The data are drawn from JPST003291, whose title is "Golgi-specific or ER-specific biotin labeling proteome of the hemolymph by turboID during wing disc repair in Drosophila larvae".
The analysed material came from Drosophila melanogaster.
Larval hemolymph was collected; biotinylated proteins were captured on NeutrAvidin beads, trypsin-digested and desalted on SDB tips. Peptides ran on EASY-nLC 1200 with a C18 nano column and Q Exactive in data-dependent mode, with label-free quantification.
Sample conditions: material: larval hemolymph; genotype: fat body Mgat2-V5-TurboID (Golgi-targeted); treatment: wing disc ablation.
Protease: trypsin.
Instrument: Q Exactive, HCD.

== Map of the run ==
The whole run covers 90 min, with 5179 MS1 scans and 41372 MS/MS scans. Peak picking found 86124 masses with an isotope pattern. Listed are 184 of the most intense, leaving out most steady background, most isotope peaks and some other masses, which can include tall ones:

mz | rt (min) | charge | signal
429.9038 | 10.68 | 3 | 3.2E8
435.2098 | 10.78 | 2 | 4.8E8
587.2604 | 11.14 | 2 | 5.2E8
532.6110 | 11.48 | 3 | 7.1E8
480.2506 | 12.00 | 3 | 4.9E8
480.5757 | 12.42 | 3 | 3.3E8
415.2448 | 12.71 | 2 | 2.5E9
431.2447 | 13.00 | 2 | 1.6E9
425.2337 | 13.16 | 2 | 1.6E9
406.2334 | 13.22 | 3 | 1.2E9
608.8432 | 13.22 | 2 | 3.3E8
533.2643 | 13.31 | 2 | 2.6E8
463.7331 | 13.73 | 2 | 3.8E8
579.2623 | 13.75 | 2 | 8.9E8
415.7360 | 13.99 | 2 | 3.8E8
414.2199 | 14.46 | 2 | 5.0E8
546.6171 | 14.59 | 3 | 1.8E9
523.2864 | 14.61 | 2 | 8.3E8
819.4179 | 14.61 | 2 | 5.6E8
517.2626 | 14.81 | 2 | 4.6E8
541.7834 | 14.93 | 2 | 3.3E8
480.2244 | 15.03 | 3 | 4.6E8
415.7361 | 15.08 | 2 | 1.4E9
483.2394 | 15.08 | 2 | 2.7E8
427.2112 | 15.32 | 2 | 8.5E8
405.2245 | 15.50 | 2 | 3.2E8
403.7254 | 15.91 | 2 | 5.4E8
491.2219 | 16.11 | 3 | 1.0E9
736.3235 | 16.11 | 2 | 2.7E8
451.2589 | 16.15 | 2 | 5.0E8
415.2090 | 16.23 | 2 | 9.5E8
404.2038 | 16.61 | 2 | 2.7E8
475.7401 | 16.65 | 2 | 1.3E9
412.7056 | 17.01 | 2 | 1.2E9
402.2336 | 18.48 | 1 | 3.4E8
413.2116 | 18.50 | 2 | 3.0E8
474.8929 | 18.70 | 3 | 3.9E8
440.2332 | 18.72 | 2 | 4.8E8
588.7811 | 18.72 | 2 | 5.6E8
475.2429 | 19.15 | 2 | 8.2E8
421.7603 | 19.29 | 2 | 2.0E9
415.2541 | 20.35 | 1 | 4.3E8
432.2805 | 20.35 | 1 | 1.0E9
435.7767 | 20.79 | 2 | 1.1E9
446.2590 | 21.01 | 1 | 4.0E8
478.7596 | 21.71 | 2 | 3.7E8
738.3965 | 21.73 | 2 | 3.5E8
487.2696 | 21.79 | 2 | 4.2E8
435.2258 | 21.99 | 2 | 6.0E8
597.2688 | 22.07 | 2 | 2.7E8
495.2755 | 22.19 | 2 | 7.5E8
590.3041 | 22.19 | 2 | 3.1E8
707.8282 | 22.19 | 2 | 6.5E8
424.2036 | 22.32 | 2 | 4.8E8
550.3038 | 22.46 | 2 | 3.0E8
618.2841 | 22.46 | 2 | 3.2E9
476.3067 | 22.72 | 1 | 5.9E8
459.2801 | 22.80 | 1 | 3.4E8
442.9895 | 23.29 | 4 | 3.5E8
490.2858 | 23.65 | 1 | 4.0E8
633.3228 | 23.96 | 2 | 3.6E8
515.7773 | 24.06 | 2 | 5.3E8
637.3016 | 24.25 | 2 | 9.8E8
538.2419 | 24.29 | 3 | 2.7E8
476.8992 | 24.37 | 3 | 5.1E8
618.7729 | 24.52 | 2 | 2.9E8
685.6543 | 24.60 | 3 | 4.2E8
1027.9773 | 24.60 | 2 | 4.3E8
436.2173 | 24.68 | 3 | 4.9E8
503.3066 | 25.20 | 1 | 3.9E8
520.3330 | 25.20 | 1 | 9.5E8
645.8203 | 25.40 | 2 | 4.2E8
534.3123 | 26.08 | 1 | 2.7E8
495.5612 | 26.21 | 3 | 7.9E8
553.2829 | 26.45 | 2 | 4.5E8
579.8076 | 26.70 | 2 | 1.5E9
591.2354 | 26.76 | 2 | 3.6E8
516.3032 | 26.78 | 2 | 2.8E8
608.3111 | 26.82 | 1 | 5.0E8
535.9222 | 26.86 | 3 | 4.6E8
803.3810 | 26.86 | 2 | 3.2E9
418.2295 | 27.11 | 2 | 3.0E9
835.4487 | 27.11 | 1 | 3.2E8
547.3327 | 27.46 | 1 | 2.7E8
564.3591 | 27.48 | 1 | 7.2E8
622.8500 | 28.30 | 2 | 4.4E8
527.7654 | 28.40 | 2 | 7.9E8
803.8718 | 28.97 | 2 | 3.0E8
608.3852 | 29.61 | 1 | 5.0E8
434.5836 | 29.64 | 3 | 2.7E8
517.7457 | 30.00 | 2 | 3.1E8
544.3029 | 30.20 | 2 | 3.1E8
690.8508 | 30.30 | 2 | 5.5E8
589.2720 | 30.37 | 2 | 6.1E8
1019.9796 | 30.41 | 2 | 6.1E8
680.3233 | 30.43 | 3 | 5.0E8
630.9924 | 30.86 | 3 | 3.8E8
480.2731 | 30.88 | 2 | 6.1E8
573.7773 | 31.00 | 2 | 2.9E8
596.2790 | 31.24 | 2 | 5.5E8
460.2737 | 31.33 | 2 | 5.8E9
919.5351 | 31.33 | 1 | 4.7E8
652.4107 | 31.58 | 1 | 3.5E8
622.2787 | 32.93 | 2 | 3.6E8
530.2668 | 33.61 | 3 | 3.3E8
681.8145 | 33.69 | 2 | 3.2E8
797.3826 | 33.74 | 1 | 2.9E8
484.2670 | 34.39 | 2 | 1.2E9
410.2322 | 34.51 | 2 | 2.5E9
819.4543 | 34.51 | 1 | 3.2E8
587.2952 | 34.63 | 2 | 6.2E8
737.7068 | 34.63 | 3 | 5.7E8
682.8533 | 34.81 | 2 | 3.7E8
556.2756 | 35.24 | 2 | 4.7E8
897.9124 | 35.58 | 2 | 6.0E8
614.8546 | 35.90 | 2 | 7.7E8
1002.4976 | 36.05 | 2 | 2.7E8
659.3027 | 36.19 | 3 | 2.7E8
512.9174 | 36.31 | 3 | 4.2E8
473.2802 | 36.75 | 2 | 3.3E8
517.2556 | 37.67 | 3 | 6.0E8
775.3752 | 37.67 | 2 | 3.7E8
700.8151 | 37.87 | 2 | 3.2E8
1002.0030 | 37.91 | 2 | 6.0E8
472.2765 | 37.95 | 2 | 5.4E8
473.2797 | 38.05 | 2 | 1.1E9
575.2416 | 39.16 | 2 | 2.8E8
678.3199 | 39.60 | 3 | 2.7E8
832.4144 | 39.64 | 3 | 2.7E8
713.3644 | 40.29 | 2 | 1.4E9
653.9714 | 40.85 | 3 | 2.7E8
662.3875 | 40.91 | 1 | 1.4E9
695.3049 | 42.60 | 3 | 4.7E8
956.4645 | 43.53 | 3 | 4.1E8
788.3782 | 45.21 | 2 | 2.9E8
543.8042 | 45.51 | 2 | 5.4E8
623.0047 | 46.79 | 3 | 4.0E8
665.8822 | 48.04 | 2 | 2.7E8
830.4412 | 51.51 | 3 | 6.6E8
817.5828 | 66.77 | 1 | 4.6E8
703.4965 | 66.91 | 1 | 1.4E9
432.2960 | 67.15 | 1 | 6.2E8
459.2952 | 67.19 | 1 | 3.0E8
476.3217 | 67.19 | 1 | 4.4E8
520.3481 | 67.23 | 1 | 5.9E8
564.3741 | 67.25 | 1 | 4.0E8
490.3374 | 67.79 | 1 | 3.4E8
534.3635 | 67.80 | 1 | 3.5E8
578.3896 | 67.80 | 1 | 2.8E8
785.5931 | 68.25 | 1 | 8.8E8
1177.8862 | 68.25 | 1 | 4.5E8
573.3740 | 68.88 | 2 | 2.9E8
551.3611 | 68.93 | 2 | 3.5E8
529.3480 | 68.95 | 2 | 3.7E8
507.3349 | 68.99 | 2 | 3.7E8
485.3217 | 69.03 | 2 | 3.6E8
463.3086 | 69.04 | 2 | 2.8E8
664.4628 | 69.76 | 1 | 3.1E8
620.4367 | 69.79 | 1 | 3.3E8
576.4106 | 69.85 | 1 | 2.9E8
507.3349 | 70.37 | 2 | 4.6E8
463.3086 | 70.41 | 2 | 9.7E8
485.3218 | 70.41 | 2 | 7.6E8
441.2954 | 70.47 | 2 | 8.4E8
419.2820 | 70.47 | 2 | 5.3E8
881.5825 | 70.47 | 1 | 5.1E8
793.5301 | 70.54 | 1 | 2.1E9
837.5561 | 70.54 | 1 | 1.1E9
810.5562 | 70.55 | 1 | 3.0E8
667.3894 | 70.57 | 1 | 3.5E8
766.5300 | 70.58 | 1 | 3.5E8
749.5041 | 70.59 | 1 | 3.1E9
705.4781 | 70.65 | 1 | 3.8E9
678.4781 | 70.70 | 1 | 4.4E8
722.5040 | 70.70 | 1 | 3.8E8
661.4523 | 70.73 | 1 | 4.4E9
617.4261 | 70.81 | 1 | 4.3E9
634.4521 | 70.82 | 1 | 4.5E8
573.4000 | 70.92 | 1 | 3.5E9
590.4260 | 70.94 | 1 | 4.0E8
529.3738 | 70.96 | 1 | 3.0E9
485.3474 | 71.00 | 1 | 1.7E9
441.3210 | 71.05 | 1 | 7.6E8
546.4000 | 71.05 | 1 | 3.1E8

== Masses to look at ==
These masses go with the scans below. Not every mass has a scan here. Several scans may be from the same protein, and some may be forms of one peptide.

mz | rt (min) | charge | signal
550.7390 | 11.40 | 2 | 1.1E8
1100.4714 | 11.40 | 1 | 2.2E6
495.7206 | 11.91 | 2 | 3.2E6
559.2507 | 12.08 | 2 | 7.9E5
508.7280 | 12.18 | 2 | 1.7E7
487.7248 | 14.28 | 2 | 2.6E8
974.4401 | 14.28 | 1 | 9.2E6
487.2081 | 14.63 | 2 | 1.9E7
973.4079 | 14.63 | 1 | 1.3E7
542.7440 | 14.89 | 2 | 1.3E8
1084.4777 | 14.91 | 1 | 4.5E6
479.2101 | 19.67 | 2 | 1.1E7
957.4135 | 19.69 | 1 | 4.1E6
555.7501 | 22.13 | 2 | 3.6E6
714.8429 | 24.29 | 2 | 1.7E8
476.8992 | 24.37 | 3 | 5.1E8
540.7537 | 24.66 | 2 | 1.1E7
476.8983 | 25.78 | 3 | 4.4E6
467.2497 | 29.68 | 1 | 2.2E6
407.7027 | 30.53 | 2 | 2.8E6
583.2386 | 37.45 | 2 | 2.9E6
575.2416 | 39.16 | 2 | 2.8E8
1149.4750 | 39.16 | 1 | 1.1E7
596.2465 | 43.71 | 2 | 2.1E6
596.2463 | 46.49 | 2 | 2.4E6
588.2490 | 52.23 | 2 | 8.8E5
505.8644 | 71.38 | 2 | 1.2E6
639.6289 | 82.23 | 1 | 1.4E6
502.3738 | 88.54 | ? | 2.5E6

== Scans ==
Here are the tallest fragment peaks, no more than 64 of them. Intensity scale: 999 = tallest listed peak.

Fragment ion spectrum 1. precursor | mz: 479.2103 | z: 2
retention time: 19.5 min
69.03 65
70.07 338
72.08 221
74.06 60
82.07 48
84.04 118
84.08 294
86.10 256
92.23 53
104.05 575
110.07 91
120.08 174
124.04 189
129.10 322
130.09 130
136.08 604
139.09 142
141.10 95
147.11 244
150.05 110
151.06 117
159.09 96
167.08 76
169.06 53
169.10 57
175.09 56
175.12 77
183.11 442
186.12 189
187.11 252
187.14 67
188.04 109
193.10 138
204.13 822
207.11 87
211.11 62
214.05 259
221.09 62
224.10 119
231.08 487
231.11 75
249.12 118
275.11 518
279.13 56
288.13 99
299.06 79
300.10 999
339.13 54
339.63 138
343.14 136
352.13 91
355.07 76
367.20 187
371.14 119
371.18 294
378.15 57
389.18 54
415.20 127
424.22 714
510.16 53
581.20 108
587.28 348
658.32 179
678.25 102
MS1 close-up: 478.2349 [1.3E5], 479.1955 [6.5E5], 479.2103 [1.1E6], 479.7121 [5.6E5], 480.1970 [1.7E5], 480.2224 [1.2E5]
What each peak is: y1 +K = 147.11, y2 +G = 204.13, y3 +Y = 367.20, y4 +G = 424.22, y5 +Y = 587.28, y6 +A = 658.32, b2 +(pyro)-QG = 169.06, b3 +M = 300.10, b4 +A = 371.14, y1-H2O = 129.10, y1-NH3 = 130.09, y2-H2O = 186.12, y2-NH3 = 187.11, a1 = 84.04, a4 = 343.14, int. YG-CO = 193.10, int. YG = 221.09, imm K-NH3 = 84.08, imm M = 104.05, imm Y = 136.08
Ranking:
  (pyro)-QGMAYGYGK | 0.99

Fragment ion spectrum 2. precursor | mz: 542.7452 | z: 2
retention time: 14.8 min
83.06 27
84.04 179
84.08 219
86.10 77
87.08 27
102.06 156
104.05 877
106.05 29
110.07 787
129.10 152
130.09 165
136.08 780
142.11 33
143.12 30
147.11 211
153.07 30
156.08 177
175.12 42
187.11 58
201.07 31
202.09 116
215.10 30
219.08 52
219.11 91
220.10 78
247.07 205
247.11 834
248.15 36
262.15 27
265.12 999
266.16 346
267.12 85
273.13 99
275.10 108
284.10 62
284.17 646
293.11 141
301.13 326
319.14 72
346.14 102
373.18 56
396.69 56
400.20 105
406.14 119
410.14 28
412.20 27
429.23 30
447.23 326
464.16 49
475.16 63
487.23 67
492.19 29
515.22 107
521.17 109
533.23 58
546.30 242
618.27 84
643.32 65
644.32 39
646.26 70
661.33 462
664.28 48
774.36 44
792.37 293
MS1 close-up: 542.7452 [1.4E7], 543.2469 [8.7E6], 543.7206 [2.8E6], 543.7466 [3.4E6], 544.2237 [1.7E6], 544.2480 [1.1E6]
What each peak is: y1 +K = 147.11, y2 +H = 284.17, y3 +Y = 447.23, y4 +V = 546.30, y5 +D = 661.33, y6 +M = 792.37, y6^2 = 396.69, b2 +EY = 293.11, y1-H2O = 129.10, y1-NH3 = 130.09, y2-H2O = 266.16, y3-H2O = 429.23, y5-H2O = 643.32, y6-H2O = 774.36, b2-H2O = 275.10, b3-H2O = 406.14, b4-H2O = 521.17, a1 = 102.06, a2 = 265.12, int. DV-CO = 187.11, int. DV = 215.10, int. MD-CO = 219.08, int. MD = 247.07, int. YH-CO = 273.13, int. YH = 301.13, int. MDV = 346.14, int. VYH = 400.20, int. YMD = 410.14, int. DVYH = 515.22, imm E-H2O = 84.04, imm K-NH3 = 84.08, imm M = 104.05, imm H = 110.07, imm Y = 136.08
Ranking:
  EYMDVYHK | 0.90

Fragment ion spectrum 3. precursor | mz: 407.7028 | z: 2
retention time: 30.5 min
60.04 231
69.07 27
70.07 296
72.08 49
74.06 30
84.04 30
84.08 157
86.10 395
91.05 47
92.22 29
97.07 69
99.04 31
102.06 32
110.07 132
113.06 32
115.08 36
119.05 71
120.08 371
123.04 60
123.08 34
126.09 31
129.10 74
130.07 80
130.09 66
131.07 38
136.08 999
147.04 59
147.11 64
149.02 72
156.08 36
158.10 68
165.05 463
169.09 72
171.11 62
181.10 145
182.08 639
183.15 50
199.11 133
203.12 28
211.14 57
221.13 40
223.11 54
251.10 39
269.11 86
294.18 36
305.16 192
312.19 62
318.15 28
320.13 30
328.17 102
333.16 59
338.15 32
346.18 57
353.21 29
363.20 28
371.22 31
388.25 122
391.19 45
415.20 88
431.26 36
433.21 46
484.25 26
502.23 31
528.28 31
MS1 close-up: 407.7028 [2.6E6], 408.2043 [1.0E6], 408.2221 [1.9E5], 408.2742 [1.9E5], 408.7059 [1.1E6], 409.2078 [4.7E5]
What each peak is: y1 +Y = 182.08, y2 +S = 269.11, b2 +IP = 211.14, b3 +T = 312.19, y2-H2O = 251.10, b3-H2O = 294.18, b5-H2O = 528.28, a2 = 183.15, int. PT-CO = 171.11, int. PT-H2O = 181.10, int. PT = 199.11, int. PTF-H2O = 328.17, int. PTF = 346.18, int. PTFS = 433.21, imm S = 60.04, imm P = 70.07, imm T = 74.06, imm L/I = 86.10, imm F = 120.08, imm Y = 136.08
Ranking:
  IPTFSSY | 0.80

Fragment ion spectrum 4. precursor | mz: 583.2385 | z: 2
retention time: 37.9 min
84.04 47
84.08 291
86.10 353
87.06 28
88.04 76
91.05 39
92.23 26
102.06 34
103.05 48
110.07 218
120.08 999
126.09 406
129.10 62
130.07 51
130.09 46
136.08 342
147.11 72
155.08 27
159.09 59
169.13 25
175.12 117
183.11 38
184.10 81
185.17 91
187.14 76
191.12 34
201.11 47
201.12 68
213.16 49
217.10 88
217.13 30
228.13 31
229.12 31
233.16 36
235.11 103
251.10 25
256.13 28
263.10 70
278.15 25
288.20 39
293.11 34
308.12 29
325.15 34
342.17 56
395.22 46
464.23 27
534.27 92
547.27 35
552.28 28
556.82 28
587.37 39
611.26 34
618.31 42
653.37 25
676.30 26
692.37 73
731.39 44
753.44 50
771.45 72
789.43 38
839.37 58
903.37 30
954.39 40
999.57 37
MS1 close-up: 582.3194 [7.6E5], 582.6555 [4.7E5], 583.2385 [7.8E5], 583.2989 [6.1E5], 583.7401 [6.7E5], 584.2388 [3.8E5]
What each peak is: y1 +K = 147.11, y2 +M = 278.15, y3 +W = 464.23, y4 +M(ox) = 611.26, y6 +YE = 903.37, b2 +FD = 263.10, y1-H2O = 129.10, y1-NH3 = 130.09, y4-CH4SO = 547.27, y6-CH4SO = 839.37, y7-CH4SO = 954.39, a2 = 235.11, imm E-H2O = 84.04, imm K-NH3 = 84.08, imm D = 88.04, imm E = 102.06, imm F = 120.08, imm Y = 136.08, imm W = 159.09
Ranking:
  FDYEM(ox)WMK | 0.99

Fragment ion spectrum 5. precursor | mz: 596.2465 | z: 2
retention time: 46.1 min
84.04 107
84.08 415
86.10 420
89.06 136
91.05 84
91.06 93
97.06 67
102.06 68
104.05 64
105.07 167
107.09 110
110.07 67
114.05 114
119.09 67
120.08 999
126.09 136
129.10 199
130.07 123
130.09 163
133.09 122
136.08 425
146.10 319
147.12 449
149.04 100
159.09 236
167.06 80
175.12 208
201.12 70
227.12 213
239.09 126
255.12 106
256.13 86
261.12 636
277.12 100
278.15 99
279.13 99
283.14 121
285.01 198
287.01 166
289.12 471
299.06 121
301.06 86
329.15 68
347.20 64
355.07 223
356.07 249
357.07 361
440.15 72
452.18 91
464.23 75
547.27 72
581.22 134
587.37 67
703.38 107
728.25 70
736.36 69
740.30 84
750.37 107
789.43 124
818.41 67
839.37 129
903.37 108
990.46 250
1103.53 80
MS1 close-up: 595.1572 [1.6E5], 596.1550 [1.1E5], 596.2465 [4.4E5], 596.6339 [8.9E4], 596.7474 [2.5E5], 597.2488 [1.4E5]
Compared with scan 4, the neutral mass is about 26.02 Da heavier. Recurring here: that scan's y2, y3 and y6. Moved by the same mass: scan 4's b2 to 289.12.
What each peak is: y2 +MK = 278.15, y3 +W = 464.23, y5 +EM(ox) = 740.30, y6 +Y = 903.37, b2 +(+26)-FD = 289.12, b3 +Y = 452.18, b4 +E = 581.22, b5 +M(ox) = 728.25, y1-H2O = 129.10, y1-NH3 = 130.09, y4-CH4SO = 547.27, y6-CH4SO = 839.37, a1 = 146.10, a2 = 261.12, int. YEM(ox) = 440.15, imm E-H2O = 84.04, imm K-NH3 = 84.08, imm E = 102.06, imm M = 104.05, imm F = 120.08, imm Y = 136.08, imm W = 159.09
Ranking:
  (+26)-FDYEM(ox)WMK | 0.75

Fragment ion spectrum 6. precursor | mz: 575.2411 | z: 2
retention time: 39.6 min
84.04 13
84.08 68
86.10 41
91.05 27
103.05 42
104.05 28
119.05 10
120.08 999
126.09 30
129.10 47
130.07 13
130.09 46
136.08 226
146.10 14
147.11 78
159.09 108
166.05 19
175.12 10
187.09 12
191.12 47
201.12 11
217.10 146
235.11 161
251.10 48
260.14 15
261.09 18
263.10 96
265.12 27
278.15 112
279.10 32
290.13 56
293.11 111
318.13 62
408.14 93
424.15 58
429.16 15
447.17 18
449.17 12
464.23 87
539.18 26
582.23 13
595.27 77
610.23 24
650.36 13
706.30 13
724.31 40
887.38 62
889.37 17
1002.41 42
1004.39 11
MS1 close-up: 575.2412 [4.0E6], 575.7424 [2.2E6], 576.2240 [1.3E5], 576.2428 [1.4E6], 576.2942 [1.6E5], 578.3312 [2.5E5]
Compared with scan 4, the neutral mass is about 15.99 Da lighter. Recurring here: scan 4's b2, y1, y2 and y3. Moved by the same mass: that scan's y4 to 595.27, y6 to 887.38.
What each peak is: y1 +K = 147.11, y2 +M = 278.15, y3 +W = 464.23, y4 +M = 595.27, y5 +E = 724.31, y6 +Y = 887.38, y7 +D = 1002.41, b2 +FD = 263.10, y1-H2O = 129.10, y1-NH3 = 130.09, y2-H2O = 260.14, y5-H2O = 706.30, a2 = 235.11, int. DY-CO = 251.10, int. EM = 261.09, int. YE-CO = 265.12, int. DY = 279.10, int. MW-CO = 290.13, int. YE = 293.11, int. MW = 318.13, int. DYE = 408.14, int. YEM = 424.15, int. DYEM = 539.18, int. YEMW = 610.23, imm E-H2O = 84.04, imm K-NH3 = 84.08, imm M = 104.05, imm F = 120.08, imm Y = 136.08, imm W = 159.09
Ranking:
  FDYEMWMK | 0.99

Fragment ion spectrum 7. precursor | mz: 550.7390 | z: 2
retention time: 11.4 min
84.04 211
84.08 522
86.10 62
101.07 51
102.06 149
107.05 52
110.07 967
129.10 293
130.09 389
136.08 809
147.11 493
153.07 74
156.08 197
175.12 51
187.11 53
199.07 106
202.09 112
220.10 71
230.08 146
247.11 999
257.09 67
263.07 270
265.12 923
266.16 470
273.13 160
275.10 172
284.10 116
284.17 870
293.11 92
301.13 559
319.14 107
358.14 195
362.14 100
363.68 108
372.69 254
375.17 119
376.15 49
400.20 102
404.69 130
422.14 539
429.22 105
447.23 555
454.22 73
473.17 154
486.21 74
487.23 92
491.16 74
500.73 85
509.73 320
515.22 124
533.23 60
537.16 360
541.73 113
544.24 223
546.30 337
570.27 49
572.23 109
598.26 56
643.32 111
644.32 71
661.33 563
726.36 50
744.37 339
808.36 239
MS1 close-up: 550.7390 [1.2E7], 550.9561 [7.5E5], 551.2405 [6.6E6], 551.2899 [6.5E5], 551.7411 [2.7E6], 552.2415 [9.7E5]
Compared with scan 2, the neutral mass is about 15.99 Da heavier. Recurring here: that scan's b2, y1, y2, y3, y4 and y5. Moved by the same mass, divided by the ion's charge: that scan's y6 to 808.36, y6^2 to 404.69.
What each peak is: y1 +K = 147.11, y2 +H = 284.17, y3 +Y = 447.23, y4 +V = 546.30, y5 +D = 661.33, y6 +M(ox) = 808.36, y6^2 = 404.69, y7^2 +Y = 486.21, b2 +EY = 293.11, y1-H2O = 129.10, y1-NH3 = 130.09, y2-H2O = 266.16, y3-H2O = 429.22, y5-H2O = 643.32, y6-CH4SO = 744.37, y6-CH4SO^2 = 372.69, y7-CH4SO^2 = 454.22, b2-H2O = 275.10, b3-H2O = 422.14, b4-H2O = 537.16, a1 = 102.06, a2 = 265.12, precursor-H2O^2 = 541.73, int. M(ox)D = 263.07, int. YH-CO = 273.13, int. YH = 301.13, int. M(ox)DV = 362.14, int. VYH = 400.20, int. DVYH = 515.22, imm E-H2O = 84.04, imm K-NH3 = 84.08, imm H = 110.07, imm Y = 136.08
Ranking:
  EYM(ox)DVYHK | 0.99

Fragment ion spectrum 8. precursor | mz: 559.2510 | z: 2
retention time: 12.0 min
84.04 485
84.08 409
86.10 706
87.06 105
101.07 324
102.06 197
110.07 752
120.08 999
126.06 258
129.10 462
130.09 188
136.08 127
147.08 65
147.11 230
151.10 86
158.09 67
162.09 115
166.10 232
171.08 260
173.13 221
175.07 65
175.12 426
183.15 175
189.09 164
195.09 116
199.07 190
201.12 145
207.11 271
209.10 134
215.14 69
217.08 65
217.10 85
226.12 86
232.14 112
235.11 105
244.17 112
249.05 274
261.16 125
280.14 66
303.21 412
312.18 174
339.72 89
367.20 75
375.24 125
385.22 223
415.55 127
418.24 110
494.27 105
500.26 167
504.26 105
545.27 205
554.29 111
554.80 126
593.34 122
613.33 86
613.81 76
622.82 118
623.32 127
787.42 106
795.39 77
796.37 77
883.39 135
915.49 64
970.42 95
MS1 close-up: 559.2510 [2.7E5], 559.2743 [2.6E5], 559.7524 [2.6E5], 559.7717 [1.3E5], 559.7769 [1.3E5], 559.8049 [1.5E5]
What each peak is: y1 +K = 147.11, y3 +GY = 367.20, y4 +H = 504.26, y6 +YE = 796.37, y7 +S = 883.39, y8 +S = 970.42, b2 +FS = 235.11, y1-H2O = 129.10, y1-NH3 = 130.09, b2-H2O = 217.10, a2 = 207.11, imm E-H2O = 84.04, imm K-NH3 = 84.08, imm E = 102.06, imm H = 110.07, imm F = 120.08, imm Y = 136.08
Ranking:
  FSSYEHGYK | 0.90

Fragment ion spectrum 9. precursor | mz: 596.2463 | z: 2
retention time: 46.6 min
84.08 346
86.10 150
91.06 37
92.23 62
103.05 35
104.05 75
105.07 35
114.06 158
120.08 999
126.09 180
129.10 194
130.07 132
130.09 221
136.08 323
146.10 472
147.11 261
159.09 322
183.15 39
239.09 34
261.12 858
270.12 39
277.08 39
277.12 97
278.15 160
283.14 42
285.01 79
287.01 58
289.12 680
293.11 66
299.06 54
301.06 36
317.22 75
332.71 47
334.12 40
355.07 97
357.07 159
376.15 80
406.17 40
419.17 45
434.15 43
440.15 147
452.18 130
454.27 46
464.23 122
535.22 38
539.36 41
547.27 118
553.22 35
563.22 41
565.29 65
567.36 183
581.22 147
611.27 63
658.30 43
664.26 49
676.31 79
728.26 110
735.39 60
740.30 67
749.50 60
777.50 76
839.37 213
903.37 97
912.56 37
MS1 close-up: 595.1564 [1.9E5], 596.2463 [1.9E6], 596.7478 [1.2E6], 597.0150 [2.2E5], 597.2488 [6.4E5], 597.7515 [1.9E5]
Against scan 4, this peptide measures about 26.02 Da heavier. Shared peaks include scan 4's y1, y2, y3, y4 and y6. Moved by the same mass: that scan's b2 to 289.12.
What each peak is: y1 +K = 147.11, y2 +M = 278.15, y3 +W = 464.23, y4 +M(ox) = 611.27, y5 +E = 740.30, y6 +Y = 903.37, b2 +(+26)-FD = 289.12, b3 +Y = 452.18, b4 +E = 581.22, b5 +M(ox) = 728.26, y1-H2O = 129.10, y1-NH3 = 130.09, y4-CH4SO = 547.27, y5-CH4SO = 676.31, y6-CH4SO = 839.37, b4-H2O = 563.22, b5-CH4SO = 664.26, a1 = 146.10, a2 = 261.12, int. EM(ox) = 277.08, int. YE = 293.11, int. M(ox)W = 334.12, int. YEM(ox) = 440.15, imm K-NH3 = 84.08, imm M = 104.05, imm F = 120.08, imm Y = 136.08, imm W = 159.09
Ranking:
  (+26)-FDYEM(ox)WMK | 0.90

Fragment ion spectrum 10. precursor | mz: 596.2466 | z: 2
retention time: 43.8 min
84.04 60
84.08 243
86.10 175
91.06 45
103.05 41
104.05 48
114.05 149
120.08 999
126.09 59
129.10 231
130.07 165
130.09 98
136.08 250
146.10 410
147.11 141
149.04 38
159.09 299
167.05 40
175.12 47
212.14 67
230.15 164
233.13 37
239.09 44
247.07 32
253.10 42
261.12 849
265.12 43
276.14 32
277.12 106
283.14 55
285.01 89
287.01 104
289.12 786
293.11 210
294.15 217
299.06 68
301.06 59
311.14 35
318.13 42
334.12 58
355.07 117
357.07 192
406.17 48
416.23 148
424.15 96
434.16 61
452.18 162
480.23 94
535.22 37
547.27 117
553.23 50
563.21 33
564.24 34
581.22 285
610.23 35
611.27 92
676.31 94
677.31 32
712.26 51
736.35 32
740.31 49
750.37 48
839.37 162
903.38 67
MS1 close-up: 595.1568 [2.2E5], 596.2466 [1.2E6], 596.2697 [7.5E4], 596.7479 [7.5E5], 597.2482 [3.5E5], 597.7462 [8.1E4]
The same precursor as scan 9, but 3 min earlier. A modification may sit on another residue here, which would move the fragments between the two sites. Shared peaks include scan 9's b2, b3, b4, y1, y4, y5 and y6.
What each peak is: y1 +K = 147.11, y2 +M(ox) = 294.15, y3 +W = 480.23, y4 +M = 611.27, y5 +E = 740.31, y6 +Y = 903.38, b2 +(+26)-FD = 289.12, b3 +Y = 452.18, b4 +E = 581.22, b5 +M = 712.26, y1-H2O = 129.10, y1-NH3 = 130.09, y2-CH4SO = 230.15, y2-H2O = 276.14, y2-NH3 = 277.12, y3-CH4SO = 416.23, y4-CH4SO = 547.27, y5-CH4SO = 676.31, y6-CH4SO = 839.37, b4-H2O = 563.21, a1 = 146.10, a2 = 261.12, a4 = 553.23, int. YE-CO = 265.12, int. YE = 293.11, int. MW = 318.13, int. WM(ox) = 334.12, int. YEM = 424.15, int. YEMW = 610.23, imm E-H2O = 84.04, imm K-NH3 = 84.08, imm M = 104.05, imm F = 120.08, imm Y = 136.08, imm W = 159.09
Ranking:
  (+26)-FDYEMWM(ox)K | 0.90

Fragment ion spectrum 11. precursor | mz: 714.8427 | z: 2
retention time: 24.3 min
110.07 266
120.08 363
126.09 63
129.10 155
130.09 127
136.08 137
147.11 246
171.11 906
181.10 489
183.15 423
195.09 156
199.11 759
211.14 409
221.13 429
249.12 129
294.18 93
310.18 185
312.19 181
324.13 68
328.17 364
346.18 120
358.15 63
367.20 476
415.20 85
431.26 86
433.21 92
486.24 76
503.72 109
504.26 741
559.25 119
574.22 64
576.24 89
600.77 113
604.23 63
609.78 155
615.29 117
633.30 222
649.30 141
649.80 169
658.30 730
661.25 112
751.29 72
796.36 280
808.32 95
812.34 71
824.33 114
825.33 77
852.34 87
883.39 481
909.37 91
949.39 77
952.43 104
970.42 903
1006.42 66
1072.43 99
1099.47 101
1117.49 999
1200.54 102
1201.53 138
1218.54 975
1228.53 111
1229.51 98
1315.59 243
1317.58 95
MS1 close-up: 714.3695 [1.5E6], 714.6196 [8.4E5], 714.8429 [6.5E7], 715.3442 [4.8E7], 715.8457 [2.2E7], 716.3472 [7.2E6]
Compared with scan 8, this peptide measures about 311.18 Da heavier. The peaks in common include that scan's y1, y3, y4, y6, y7 and y8.
What each peak is: y1 +K = 147.11, y2 +Y = 310.18, y3 +G = 367.20, y4 +H = 504.26, y5 +E = 633.30, y6 +Y = 796.36, y7 +S = 883.39, y8 +S = 970.42, y9 +F = 1117.49, y9^2 = 559.25, y10 +T = 1218.54, y10^2 = 609.78, y11 +P = 1315.59, y11^2 = 658.30, b2 +IP = 211.14, b3 +T = 312.19, y1-H2O = 129.10, y1-NH3 = 130.09, y5-H2O = 615.29, y10-H2O = 1200.54, y10-H2O^2 = 600.77, y11-H2O^2 = 649.30, b3-H2O = 294.18, a2 = 183.15, int. PT-CO = 171.11, int. PT-H2O = 181.10, int. HG = 195.09, int. PT = 199.11, int. TF-CO = 221.13, int. TF = 249.12, int. EHG = 324.13, int. PTF-H2O = 328.17, int. PTF = 346.18, int. HGY = 358.15, int. PTFS = 433.21, imm H = 110.07, imm F = 120.08, imm Y = 136.08, y11-H2O^2 iso1 = 649.80
Ranking:
  IPTFSSYEHGYK | 0.99

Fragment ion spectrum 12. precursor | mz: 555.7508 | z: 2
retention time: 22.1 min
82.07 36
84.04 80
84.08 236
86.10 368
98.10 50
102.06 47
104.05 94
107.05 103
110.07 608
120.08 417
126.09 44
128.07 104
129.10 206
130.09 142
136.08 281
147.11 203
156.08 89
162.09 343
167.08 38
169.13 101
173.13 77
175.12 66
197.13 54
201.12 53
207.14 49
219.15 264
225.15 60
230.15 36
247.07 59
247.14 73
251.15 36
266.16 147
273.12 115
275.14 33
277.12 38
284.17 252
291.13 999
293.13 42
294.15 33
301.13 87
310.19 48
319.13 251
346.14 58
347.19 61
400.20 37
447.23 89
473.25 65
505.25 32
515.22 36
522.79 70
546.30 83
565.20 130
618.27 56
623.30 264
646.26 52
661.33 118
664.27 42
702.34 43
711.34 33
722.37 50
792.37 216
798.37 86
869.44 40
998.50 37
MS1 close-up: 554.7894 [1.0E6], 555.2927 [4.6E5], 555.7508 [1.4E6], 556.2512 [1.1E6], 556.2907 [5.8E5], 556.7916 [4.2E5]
Relative to scan 2, this peptide measures about 26.01 Da heavier. Recurring here: that scan's y1, y2, y3, y4, y5 and y6. Shifted by that mass: that scan's b2 to 319.13.
What each peak is: y1 +K = 147.11, y2 +H = 284.17, y3 +Y = 447.23, y4 +V = 546.30, y5 +D = 661.33, y6 +M = 792.37, b2 +(+26)-EY = 319.13, b4 +MD = 565.20, b5 +V = 664.27, y1-H2O = 129.10, y1-NH3 = 130.09, y2-H2O = 266.16, a1 = 128.07, a2 = 291.13, int. MD = 247.07, int. YH = 301.13, int. MDV = 346.14, int. VYH = 400.20, imm E-H2O = 84.04, imm K-NH3 = 84.08, imm E = 102.06, imm M = 104.05, imm H = 110.07, imm Y = 136.08
Ranking:
  (+26)-EYMDVYHK | 0.90

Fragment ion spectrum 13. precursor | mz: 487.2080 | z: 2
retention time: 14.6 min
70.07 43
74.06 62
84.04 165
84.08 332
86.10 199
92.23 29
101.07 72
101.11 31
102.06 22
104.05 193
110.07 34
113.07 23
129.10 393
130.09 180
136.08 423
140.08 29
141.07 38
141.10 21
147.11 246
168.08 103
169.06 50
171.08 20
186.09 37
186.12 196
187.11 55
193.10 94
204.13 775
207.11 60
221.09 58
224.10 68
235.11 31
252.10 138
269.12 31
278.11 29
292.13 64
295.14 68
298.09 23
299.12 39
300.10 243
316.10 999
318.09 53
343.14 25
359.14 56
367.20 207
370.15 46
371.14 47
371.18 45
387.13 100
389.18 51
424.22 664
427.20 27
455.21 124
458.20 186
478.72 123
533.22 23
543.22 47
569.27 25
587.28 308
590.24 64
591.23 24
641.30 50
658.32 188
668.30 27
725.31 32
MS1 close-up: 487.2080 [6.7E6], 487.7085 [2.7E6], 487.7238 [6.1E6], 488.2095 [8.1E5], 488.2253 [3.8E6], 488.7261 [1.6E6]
Against scan 1, the neutral mass is about 16.00 Da heavier. Recurring here: that scan's b2, y1, y2, y3, y4, y5 and y6. Shifted by that mass: scan 1's b3 to 316.10, b4 to 387.13.
What each peak is: y1 +K = 147.11, y2 +G = 204.13, y3 +Y = 367.20, y4 +G = 424.22, y5 +Y = 587.28, y6 +A = 658.32, b2 +(pyro)-QG = 169.06, b3 +M(ox) = 316.10, b4 +A = 387.13, y1-H2O = 129.10, y1-NH3 = 130.09, y2-H2O = 186.12, y2-NH3 = 187.11, b3-CH4SO = 252.10, b3-H2O = 298.09, b6-CH4SO = 543.22, a1 = 84.04, a2 = 141.07, a4 = 359.14, precursor-CH4SO^2 = 455.21, int. YG-CO = 193.10, int. AY-CO = 207.11, int. YG = 221.09, int. AY = 235.11, int. GYG = 278.11, int. AYG = 292.13, imm K-NH3 = 84.08, imm Q = 101.07, imm K = 101.11, imm M = 104.05, imm Y = 136.08
Ranking:
  (pyro)-QGM(ox)AYGYGK | 0.99

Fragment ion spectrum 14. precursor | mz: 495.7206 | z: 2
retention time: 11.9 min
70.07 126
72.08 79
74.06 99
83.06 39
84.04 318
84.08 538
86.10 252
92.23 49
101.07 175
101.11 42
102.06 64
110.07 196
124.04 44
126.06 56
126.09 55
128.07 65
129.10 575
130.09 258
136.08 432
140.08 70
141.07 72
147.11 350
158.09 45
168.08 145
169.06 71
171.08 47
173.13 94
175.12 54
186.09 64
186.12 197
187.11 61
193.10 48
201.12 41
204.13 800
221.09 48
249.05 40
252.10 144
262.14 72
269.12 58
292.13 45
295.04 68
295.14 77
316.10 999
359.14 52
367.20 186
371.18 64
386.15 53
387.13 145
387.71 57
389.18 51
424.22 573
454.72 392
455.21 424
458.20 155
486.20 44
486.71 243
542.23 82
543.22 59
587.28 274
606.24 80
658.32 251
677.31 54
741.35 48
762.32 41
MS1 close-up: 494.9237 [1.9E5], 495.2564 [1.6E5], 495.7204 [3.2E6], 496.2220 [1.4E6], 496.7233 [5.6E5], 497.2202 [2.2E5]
Compared with scan 13, the neutral mass is about 17.03 Da heavier. Shared peaks include scan 13's y1, y2, y3, y4, y5 and y6. Moved by the same mass: scan 13's b2 to 186.09.
What each peak is: y1 +K = 147.11, y2 +G = 204.13, y3 +Y = 367.20, y4 +G = 424.22, y5 +Y = 587.28, y6 +A = 658.32, b2 +QG = 186.09, y1-H2O = 129.10, y1-NH3 = 130.09, y2-H2O = 186.12, y2-NH3 = 187.11, b2-H2O = 168.08, b2-NH3 = 169.06, b3-CH4SO = 269.12, b3-NH3 = 316.10, b4-H2O = 386.15, b4-NH3 = 387.13, b6-H2O = 606.24, a1 = 101.07, a2 = 158.09, precursor-H2O^2 = 486.71, int. YG-CO = 193.10, int. YG = 221.09, int. AYG = 292.13, imm Q-NH3 = 84.04, imm K-NH3 = 84.08, imm K = 101.11, imm Y = 136.08
Ranking:
  QGM(ox)AYGYGK | 0.99

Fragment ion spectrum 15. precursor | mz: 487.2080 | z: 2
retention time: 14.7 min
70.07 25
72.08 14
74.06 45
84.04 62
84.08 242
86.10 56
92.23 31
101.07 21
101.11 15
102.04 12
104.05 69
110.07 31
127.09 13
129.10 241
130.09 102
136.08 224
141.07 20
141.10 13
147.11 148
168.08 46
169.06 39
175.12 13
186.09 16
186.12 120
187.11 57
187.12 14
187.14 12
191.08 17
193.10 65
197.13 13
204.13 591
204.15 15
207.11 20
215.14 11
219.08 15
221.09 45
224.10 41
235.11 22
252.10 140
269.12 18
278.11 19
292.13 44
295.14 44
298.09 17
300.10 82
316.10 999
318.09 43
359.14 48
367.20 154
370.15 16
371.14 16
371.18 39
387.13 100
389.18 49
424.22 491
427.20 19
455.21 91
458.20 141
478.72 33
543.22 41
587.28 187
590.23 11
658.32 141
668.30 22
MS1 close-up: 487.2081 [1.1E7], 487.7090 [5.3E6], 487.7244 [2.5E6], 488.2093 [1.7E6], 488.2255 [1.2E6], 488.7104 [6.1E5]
Same precursor as scan 13 and at about the same time. Recurring here: scan 13's b3, b4, y1, y2, y3, y4, y5 and y6.
What each peak is: y1 +K = 147.11, y2 +G = 204.13, y3 +Y = 367.20, y4 +G = 424.22, y5 +Y = 587.28, y6 +A = 658.32, b2 +(pyro)-QG = 169.06, b3 +M(ox) = 316.10, b4 +A = 387.13, y1-H2O = 129.10, y1-NH3 = 130.09, y2-H2O = 186.12, y2-NH3 = 187.11, b3-CH4SO = 252.10, b3-H2O = 298.09, b6-CH4SO = 543.22, a1 = 84.04, a2 = 141.07, a4 = 359.14, precursor-CH4SO^2 = 455.21, int. M(ox)A-CO = 191.08, int. YG-CO = 193.10, int. AY-CO = 207.11, int. M(ox)A = 219.08, int. YG = 221.09, int. AY = 235.11, int. GYG = 278.11, int. AYG = 292.13, imm K-NH3 = 84.08, imm Q = 101.07, imm K = 101.11, imm M = 104.05, imm Y = 136.08, y2-H2O iso1 = 187.12
Ranking:
  (pyro)-QGM(ox)AYGYGK | 0.99

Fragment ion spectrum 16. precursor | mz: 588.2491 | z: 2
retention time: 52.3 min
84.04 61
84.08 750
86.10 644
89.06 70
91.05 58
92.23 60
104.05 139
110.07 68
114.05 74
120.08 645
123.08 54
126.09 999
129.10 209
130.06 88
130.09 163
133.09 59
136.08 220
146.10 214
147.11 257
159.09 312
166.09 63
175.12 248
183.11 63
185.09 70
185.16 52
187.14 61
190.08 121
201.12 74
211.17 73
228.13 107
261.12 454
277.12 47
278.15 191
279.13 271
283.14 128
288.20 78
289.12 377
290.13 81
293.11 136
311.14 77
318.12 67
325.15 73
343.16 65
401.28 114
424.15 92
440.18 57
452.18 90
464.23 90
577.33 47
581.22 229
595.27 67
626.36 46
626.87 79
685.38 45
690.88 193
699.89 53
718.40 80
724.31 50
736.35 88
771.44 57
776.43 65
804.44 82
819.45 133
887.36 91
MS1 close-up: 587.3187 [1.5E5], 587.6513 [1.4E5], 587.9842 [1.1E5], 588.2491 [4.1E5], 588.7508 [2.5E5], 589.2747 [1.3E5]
Relative to scan 9, the neutral mass is about 15.99 Da lighter. The peaks in common include scan 9's b2, b3, b4, y1, y2 and y3. Shifted by that mass: scan 9's y4 to 595.27, y5 to 724.31, y6 to 887.36.
What each peak is: y1 +K = 147.11, y2 +M = 278.15, y3 +W = 464.23, y4 +M = 595.27, y5 +E = 724.31, y6 +Y = 887.36, b2 +(+26)-FD = 289.12, b3 +Y = 452.18, b4 +E = 581.22, y1-H2O = 129.10, y1-NH3 = 130.09, a1 = 146.10, a2 = 261.12, int. YEM = 424.15, imm E-H2O = 84.04, imm K-NH3 = 84.08, imm M = 104.05, imm F = 120.08, imm Y = 136.08, imm W = 159.09
Ranking:
  (+26)-FDYEMWMK | 0.85

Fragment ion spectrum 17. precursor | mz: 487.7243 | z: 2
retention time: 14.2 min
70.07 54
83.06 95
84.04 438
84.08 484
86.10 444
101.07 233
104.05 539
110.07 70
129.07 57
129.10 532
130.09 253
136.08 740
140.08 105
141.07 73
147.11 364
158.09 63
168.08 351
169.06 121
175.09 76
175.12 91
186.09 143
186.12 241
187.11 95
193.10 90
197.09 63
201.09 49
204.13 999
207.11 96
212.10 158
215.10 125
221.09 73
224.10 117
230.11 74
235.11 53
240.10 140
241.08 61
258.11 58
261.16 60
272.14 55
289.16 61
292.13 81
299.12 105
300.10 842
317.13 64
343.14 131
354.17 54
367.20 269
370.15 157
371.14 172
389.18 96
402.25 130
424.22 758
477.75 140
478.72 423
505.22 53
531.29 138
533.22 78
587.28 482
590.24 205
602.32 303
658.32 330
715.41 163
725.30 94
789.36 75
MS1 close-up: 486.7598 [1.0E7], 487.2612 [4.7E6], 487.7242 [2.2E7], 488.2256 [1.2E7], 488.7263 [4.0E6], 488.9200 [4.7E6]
Against scan 14, the neutral mass is about 15.99 Da lighter. Recurring here: that scan's b2, y1, y2, y3, y4, y5 and y6.
What each peak is: y1 +K = 147.11, y2 +G = 204.13, y3 +Y = 367.20, y4 +G = 424.22, y5 +Y = 587.28, y6 +A = 658.32, y7 +M = 789.36, b2 +QG = 186.09, b3 +M = 317.13, y1-H2O = 129.10, y1-NH3 = 130.09, y2-H2O = 186.12, y2-NH3 = 187.11, b2-H2O = 168.08, b2-NH3 = 169.06, b3-H2O = 299.12, b3-NH3 = 300.10, b4-H2O = 370.15, b4-NH3 = 371.14, b5-H2O = 533.22, b6-H2O = 590.24, a1 = 101.07, a2 = 158.09, precursor-H2O^2 = 478.72, int. YG-CO = 193.10, int. AY-CO = 207.11, int. YG = 221.09, int. AY = 235.11, int. AYG = 292.13, imm Q-NH3 = 84.04, imm K-NH3 = 84.08, imm M = 104.05, imm Y = 136.08
Ranking:
  QGMAYGYGK | 0.99
Apparently also in the isolation window: QEIAEINR (2+), giving y1 = 175.12, b2 = 258.11, y2 = 289.16, y3 = 402.25, y4 = 531.29, y5 = 602.32, y6 = 715.41

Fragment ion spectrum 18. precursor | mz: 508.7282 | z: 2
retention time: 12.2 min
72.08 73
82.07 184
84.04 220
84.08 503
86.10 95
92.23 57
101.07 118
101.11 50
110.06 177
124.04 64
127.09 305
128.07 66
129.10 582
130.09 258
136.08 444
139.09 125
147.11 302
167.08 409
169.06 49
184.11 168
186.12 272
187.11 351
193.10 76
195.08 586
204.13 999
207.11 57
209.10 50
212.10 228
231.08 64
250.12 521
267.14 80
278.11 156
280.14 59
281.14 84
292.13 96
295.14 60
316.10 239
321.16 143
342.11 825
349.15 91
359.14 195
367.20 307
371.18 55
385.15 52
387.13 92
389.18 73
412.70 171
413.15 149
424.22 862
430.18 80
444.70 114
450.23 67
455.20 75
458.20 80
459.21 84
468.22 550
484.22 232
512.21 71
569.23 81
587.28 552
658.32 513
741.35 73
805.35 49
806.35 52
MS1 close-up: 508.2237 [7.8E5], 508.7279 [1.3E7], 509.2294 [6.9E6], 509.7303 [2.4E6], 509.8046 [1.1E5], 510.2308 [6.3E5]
Relative to scan 14, this peptide measures about 26.02 Da heavier. The peaks in common include scan 14's y1, y2, y3, y4, y5 and y6. Shifted by that mass: that scan's b2 to 212.10.
What each peak is: y1 +K = 147.11, y2 +G = 204.13, y3 +Y = 367.20, y4 +G = 424.22, y5 +Y = 587.28, y6 +A = 658.32, y7 +M(ox) = 805.35, b2 +(+26)-QG = 212.10, b3 +M(ox) = 359.14, b4 +A = 430.18, y1-H2O = 129.10, y1-NH3 = 130.09, y2-H2O = 186.12, y2-NH3 = 187.11, b2-NH3 = 195.08, b3-CH4SO = 295.14, b3-NH3 = 342.11, b4-NH3 = 413.15, b8-CH4SO = 806.35, a1 = 127.09, a2 = 184.11, int. GYG = 278.11, int. AYG = 292.13, imm Q-NH3 = 84.04, imm K-NH3 = 84.08, imm Q = 101.07, imm K = 101.11, imm Y = 136.08
Ranking:
  (+26)-QGM(ox)AYGYGK | 0.80

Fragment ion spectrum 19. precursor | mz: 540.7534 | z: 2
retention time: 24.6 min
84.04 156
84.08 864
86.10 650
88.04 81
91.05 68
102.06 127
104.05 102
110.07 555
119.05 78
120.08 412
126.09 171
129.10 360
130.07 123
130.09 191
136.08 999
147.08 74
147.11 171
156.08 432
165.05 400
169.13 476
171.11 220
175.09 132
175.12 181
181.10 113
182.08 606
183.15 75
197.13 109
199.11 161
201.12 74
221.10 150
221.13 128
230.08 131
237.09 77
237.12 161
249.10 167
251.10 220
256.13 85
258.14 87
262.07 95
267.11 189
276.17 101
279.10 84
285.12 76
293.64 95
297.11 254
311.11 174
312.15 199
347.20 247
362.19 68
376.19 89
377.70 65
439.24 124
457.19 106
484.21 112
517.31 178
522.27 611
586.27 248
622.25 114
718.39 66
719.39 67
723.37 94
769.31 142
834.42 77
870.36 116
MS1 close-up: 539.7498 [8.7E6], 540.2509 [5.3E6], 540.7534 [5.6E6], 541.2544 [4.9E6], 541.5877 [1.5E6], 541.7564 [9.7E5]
Relative to scan 11, this peptide measures about 348.18 Da lighter. Moved by the same mass: that scan's y4 to 156.08 (y1 here), y5 to 285.12 (y2 here), y8 to 622.25 (y5 here), y9 to 769.31 (y6 here), y10 to 870.36 (y7 here).
What each peak is: y1 +H = 156.08, y2 +E = 285.12, y5 +SSY = 622.25, y6 +F = 769.31, y7 +T = 870.36, y8^2 +P = 484.21, y2-H2O = 267.11, a2 = 183.15, imm E-H2O = 84.04, imm L/I = 86.10, imm E = 102.06, imm H = 110.07, imm F = 120.08, imm Y = 136.08
Ranking:
  IPTFSSYEH | 0.90

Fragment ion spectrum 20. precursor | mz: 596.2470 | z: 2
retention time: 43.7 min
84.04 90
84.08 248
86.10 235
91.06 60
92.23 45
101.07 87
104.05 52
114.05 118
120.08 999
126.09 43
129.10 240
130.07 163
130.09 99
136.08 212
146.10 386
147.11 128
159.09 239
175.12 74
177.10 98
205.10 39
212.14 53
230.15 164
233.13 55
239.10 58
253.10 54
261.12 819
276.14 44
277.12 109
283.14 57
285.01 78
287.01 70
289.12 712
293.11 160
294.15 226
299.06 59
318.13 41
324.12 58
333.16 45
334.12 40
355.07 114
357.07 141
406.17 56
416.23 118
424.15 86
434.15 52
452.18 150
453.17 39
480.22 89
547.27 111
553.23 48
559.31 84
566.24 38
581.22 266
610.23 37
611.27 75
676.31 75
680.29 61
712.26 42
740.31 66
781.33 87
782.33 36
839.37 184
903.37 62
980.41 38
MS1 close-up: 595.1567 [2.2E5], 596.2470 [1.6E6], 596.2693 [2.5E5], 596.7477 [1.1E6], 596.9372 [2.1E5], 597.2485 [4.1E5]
The same precursor as scan 10 and at about the same time. The peaks in common include that scan's b4, b5, y1, y2, y3, y4, y5 and y6.
What each peak is: y1 +K = 147.11, y2 +M(ox) = 294.15, y3 +W = 480.22, y4 +M = 611.27, y5 +E = 740.31, y6 +Y = 903.37, b2 +(+26)-FD = 289.12, b3 +Y = 452.18, b4 +E = 581.22, b5 +M = 712.26, y1-H2O = 129.10, y1-NH3 = 130.09, y2-CH4SO = 230.15, y2-H2O = 276.14, y2-NH3 = 277.12, y3-CH4SO = 416.23, y4-CH4SO = 547.27, y5-CH4SO = 676.31, y6-CH4SO = 839.37, a1 = 146.10, a2 = 261.12, a4 = 553.23, int. YE = 293.11, int. MW = 318.13, int. WM(ox) = 334.12, int. YEM = 424.15, int. YEMW = 610.23, imm E-H2O = 84.04, imm K-NH3 = 84.08, imm M = 104.05, imm F = 120.08, imm Y = 136.08, imm W = 159.09
Ranking:
  (+26)-FDYEMWM(ox)K | 0.90

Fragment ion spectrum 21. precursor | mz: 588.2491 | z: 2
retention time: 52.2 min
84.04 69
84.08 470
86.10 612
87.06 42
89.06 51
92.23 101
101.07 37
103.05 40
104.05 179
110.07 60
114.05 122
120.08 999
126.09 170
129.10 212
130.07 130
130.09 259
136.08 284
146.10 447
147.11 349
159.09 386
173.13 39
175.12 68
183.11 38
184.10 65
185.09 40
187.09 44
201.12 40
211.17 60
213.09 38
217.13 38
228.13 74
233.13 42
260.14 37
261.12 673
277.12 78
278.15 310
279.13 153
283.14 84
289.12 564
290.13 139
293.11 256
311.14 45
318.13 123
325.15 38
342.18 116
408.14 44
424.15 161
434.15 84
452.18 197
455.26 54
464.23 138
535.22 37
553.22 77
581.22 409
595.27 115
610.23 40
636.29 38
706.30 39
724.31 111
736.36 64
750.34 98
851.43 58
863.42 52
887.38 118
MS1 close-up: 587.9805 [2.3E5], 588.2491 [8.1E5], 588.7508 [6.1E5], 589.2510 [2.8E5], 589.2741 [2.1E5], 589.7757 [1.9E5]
The same precursor as scan 16 and at about the same time. Recurring here: that scan's b3, b4, y1, y2, y3, y4, y5 and y6.
What each peak is: y1 +K = 147.11, y2 +M = 278.15, y3 +W = 464.23, y4 +M = 595.27, y5 +E = 724.31, y6 +Y = 887.38, b2 +(+26)-FD = 289.12, b3 +Y = 452.18, b4 +E = 581.22, y1-H2O = 129.10, y1-NH3 = 130.09, y2-H2O = 260.14, y5-H2O = 706.30, a1 = 146.10, a2 = 261.12, int. MW-CO = 290.13, int. YE = 293.11, int. MW = 318.13, int. DYE = 408.14, int. YEM = 424.15, int. YEMW = 610.23, imm E-H2O = 84.04, imm K-NH3 = 84.08, imm M = 104.05, imm F = 120.08, imm Y = 136.08, imm W = 159.09
Ranking:
  (+26)-FDYEMWMK | 0.90

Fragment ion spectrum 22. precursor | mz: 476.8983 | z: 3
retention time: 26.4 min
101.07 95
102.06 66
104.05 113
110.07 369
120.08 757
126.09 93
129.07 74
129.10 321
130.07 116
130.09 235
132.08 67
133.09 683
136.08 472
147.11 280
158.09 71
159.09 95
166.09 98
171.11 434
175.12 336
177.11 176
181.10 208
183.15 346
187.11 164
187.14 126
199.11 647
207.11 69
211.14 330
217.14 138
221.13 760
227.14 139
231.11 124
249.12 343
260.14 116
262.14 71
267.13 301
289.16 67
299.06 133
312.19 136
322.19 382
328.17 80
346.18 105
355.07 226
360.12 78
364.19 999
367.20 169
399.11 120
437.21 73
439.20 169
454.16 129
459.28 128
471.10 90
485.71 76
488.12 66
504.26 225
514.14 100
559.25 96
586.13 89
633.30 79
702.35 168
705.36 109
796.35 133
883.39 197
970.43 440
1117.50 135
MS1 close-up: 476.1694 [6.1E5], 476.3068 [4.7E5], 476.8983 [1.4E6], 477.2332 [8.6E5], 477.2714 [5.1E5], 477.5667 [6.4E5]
Same neutral mass as scan 11, at another charge, but 2 min later. Recurring here: scan 11's y3, y4, y5, y6, y7, y8, y9 and y9^2.
What each peak is: y1 +K = 147.11, y3 +GY = 367.20, y4 +H = 504.26, y5 +E = 633.30, y6 +Y = 796.35, y7 +S = 883.39, y8 +S = 970.43, y8^2 = 485.71, y9 +F = 1117.50, y9^2 = 559.25, y11^3 +PT = 439.20, b2 +IP = 211.14, b3 +T = 312.19, y1-H2O = 129.10, y1-NH3 = 130.09, a2 = 183.15, int. PTF-H2O = 328.17, int. PTF = 346.18, imm E = 102.06, imm H = 110.07, imm F = 120.08, imm Y = 136.08
Ranking:
  IPTFSSYEHGYK | 0.99

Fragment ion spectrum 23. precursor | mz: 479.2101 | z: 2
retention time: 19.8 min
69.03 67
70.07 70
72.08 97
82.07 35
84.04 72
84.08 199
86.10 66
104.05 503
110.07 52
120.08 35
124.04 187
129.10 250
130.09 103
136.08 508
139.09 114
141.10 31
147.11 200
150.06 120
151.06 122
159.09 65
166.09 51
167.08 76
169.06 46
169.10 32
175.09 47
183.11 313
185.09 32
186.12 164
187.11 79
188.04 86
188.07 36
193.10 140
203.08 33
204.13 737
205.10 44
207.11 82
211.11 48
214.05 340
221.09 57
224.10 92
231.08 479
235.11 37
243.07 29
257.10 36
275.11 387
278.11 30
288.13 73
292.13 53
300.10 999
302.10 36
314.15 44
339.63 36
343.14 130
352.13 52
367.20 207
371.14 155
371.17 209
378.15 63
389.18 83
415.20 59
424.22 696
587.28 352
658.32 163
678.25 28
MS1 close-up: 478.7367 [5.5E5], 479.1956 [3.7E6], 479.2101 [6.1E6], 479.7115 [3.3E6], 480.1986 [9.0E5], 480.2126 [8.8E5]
Same precursor as scan 1 and at about the same time. The peaks in common include scan 1's b3, b4, y1, y2, y3, y4, y5 and y6.
What each peak is: y1 +K = 147.11, y2 +G = 204.13, y3 +Y = 367.20, y4 +G = 424.22, y5 +Y = 587.28, y6 +A = 658.32, b2 +(pyro)-QG = 169.06, b3 +M = 300.10, b4 +A = 371.14, y1-H2O = 129.10, y1-NH3 = 130.09, y2-H2O = 186.12, y2-NH3 = 187.11, a1 = 84.04, a4 = 343.14, int. MA-CO = 175.09, int. YG-CO = 193.10, int. MA = 203.08, int. AY-CO = 207.11, int. YG = 221.09, int. AY = 235.11, int. GYG = 278.11, int. AYG = 292.13, imm K-NH3 = 84.08, imm M = 104.05, imm Y = 136.08
Ranking:
  (pyro)-QGMAYGYGK | 0.99

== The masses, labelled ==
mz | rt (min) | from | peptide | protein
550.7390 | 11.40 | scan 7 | EYM(ox)DVYHK | Lsp1alpha
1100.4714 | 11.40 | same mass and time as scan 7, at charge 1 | EYM(ox)DVYHK | Lsp1alpha
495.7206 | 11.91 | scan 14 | QGM(ox)AYGYGK | Lsp1alpha
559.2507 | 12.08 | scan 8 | FSSYEHGYK | Lsp1alpha
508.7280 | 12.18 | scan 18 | (+26)-QGM(ox)AYGYGK (uncertain) | Lsp1alpha, if the peptide is right
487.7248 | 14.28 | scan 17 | QGMAYGYGK | Lsp1alpha
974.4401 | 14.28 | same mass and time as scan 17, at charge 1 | QGMAYGYGK | Lsp1alpha
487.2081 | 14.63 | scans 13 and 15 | (pyro)-QGM(ox)AYGYGK | Lsp1alpha
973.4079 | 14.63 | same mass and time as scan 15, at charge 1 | (pyro)-QGM(ox)AYGYGK | Lsp1alpha
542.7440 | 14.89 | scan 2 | EYMDVYHK | Lsp1alpha
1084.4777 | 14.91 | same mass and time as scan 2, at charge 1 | EYMDVYHK | Lsp1alpha
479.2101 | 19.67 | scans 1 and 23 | (pyro)-QGMAYGYGK | Lsp1alpha
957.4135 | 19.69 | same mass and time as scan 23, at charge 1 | (pyro)-QGMAYGYGK | Lsp1alpha
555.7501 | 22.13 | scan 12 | (+26)-EYMDVYHK | Lsp1alpha
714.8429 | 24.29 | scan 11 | IPTFSSYEHGYK | Lsp1alpha
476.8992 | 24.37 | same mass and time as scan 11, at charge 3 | IPTFSSYEHGYK | Lsp1alpha
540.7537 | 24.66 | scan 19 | IPTFSSYEH | Lsp1alpha
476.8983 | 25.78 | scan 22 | IPTFSSYEHGYK | Lsp1alpha
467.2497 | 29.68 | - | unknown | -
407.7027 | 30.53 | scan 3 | IPTFSSY (uncertain) | Lsp1alpha, if the peptide is right
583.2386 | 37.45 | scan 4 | FDYEM(ox)WMK | Lsp1alpha (or a close relative)
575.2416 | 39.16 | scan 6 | FDYEMWMK | Lsp1alpha (or a close relative)
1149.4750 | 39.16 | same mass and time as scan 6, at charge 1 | FDYEMWMK | Lsp1alpha (or a close relative)
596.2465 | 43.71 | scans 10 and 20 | (+26)-FDYEMWM(ox)K | Lsp1alpha (or a close relative)
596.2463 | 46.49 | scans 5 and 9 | (+26)-FDYEM(ox)WMK | Lsp1alpha (or a close relative)
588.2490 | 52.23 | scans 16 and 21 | (+26)-FDYEMWMK | Lsp1alpha (or a close relative)
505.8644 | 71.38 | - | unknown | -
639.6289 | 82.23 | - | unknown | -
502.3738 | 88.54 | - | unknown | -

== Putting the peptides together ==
- Scans 1, 2, 4, 6, 7, 8, 9, 10, 11, 12, 13, 14, 15, 16, 17, 19, 20, 21, 22 and 23: 6 peptides of Larval serum protein 1 alpha chain (Lsp1alpha, P11995). These scans cover residues 180-187 and 194-222 of its 816 residues. 1 of the peptides could also come from a close relative. Scans 3, 5 and 18 may belong here too.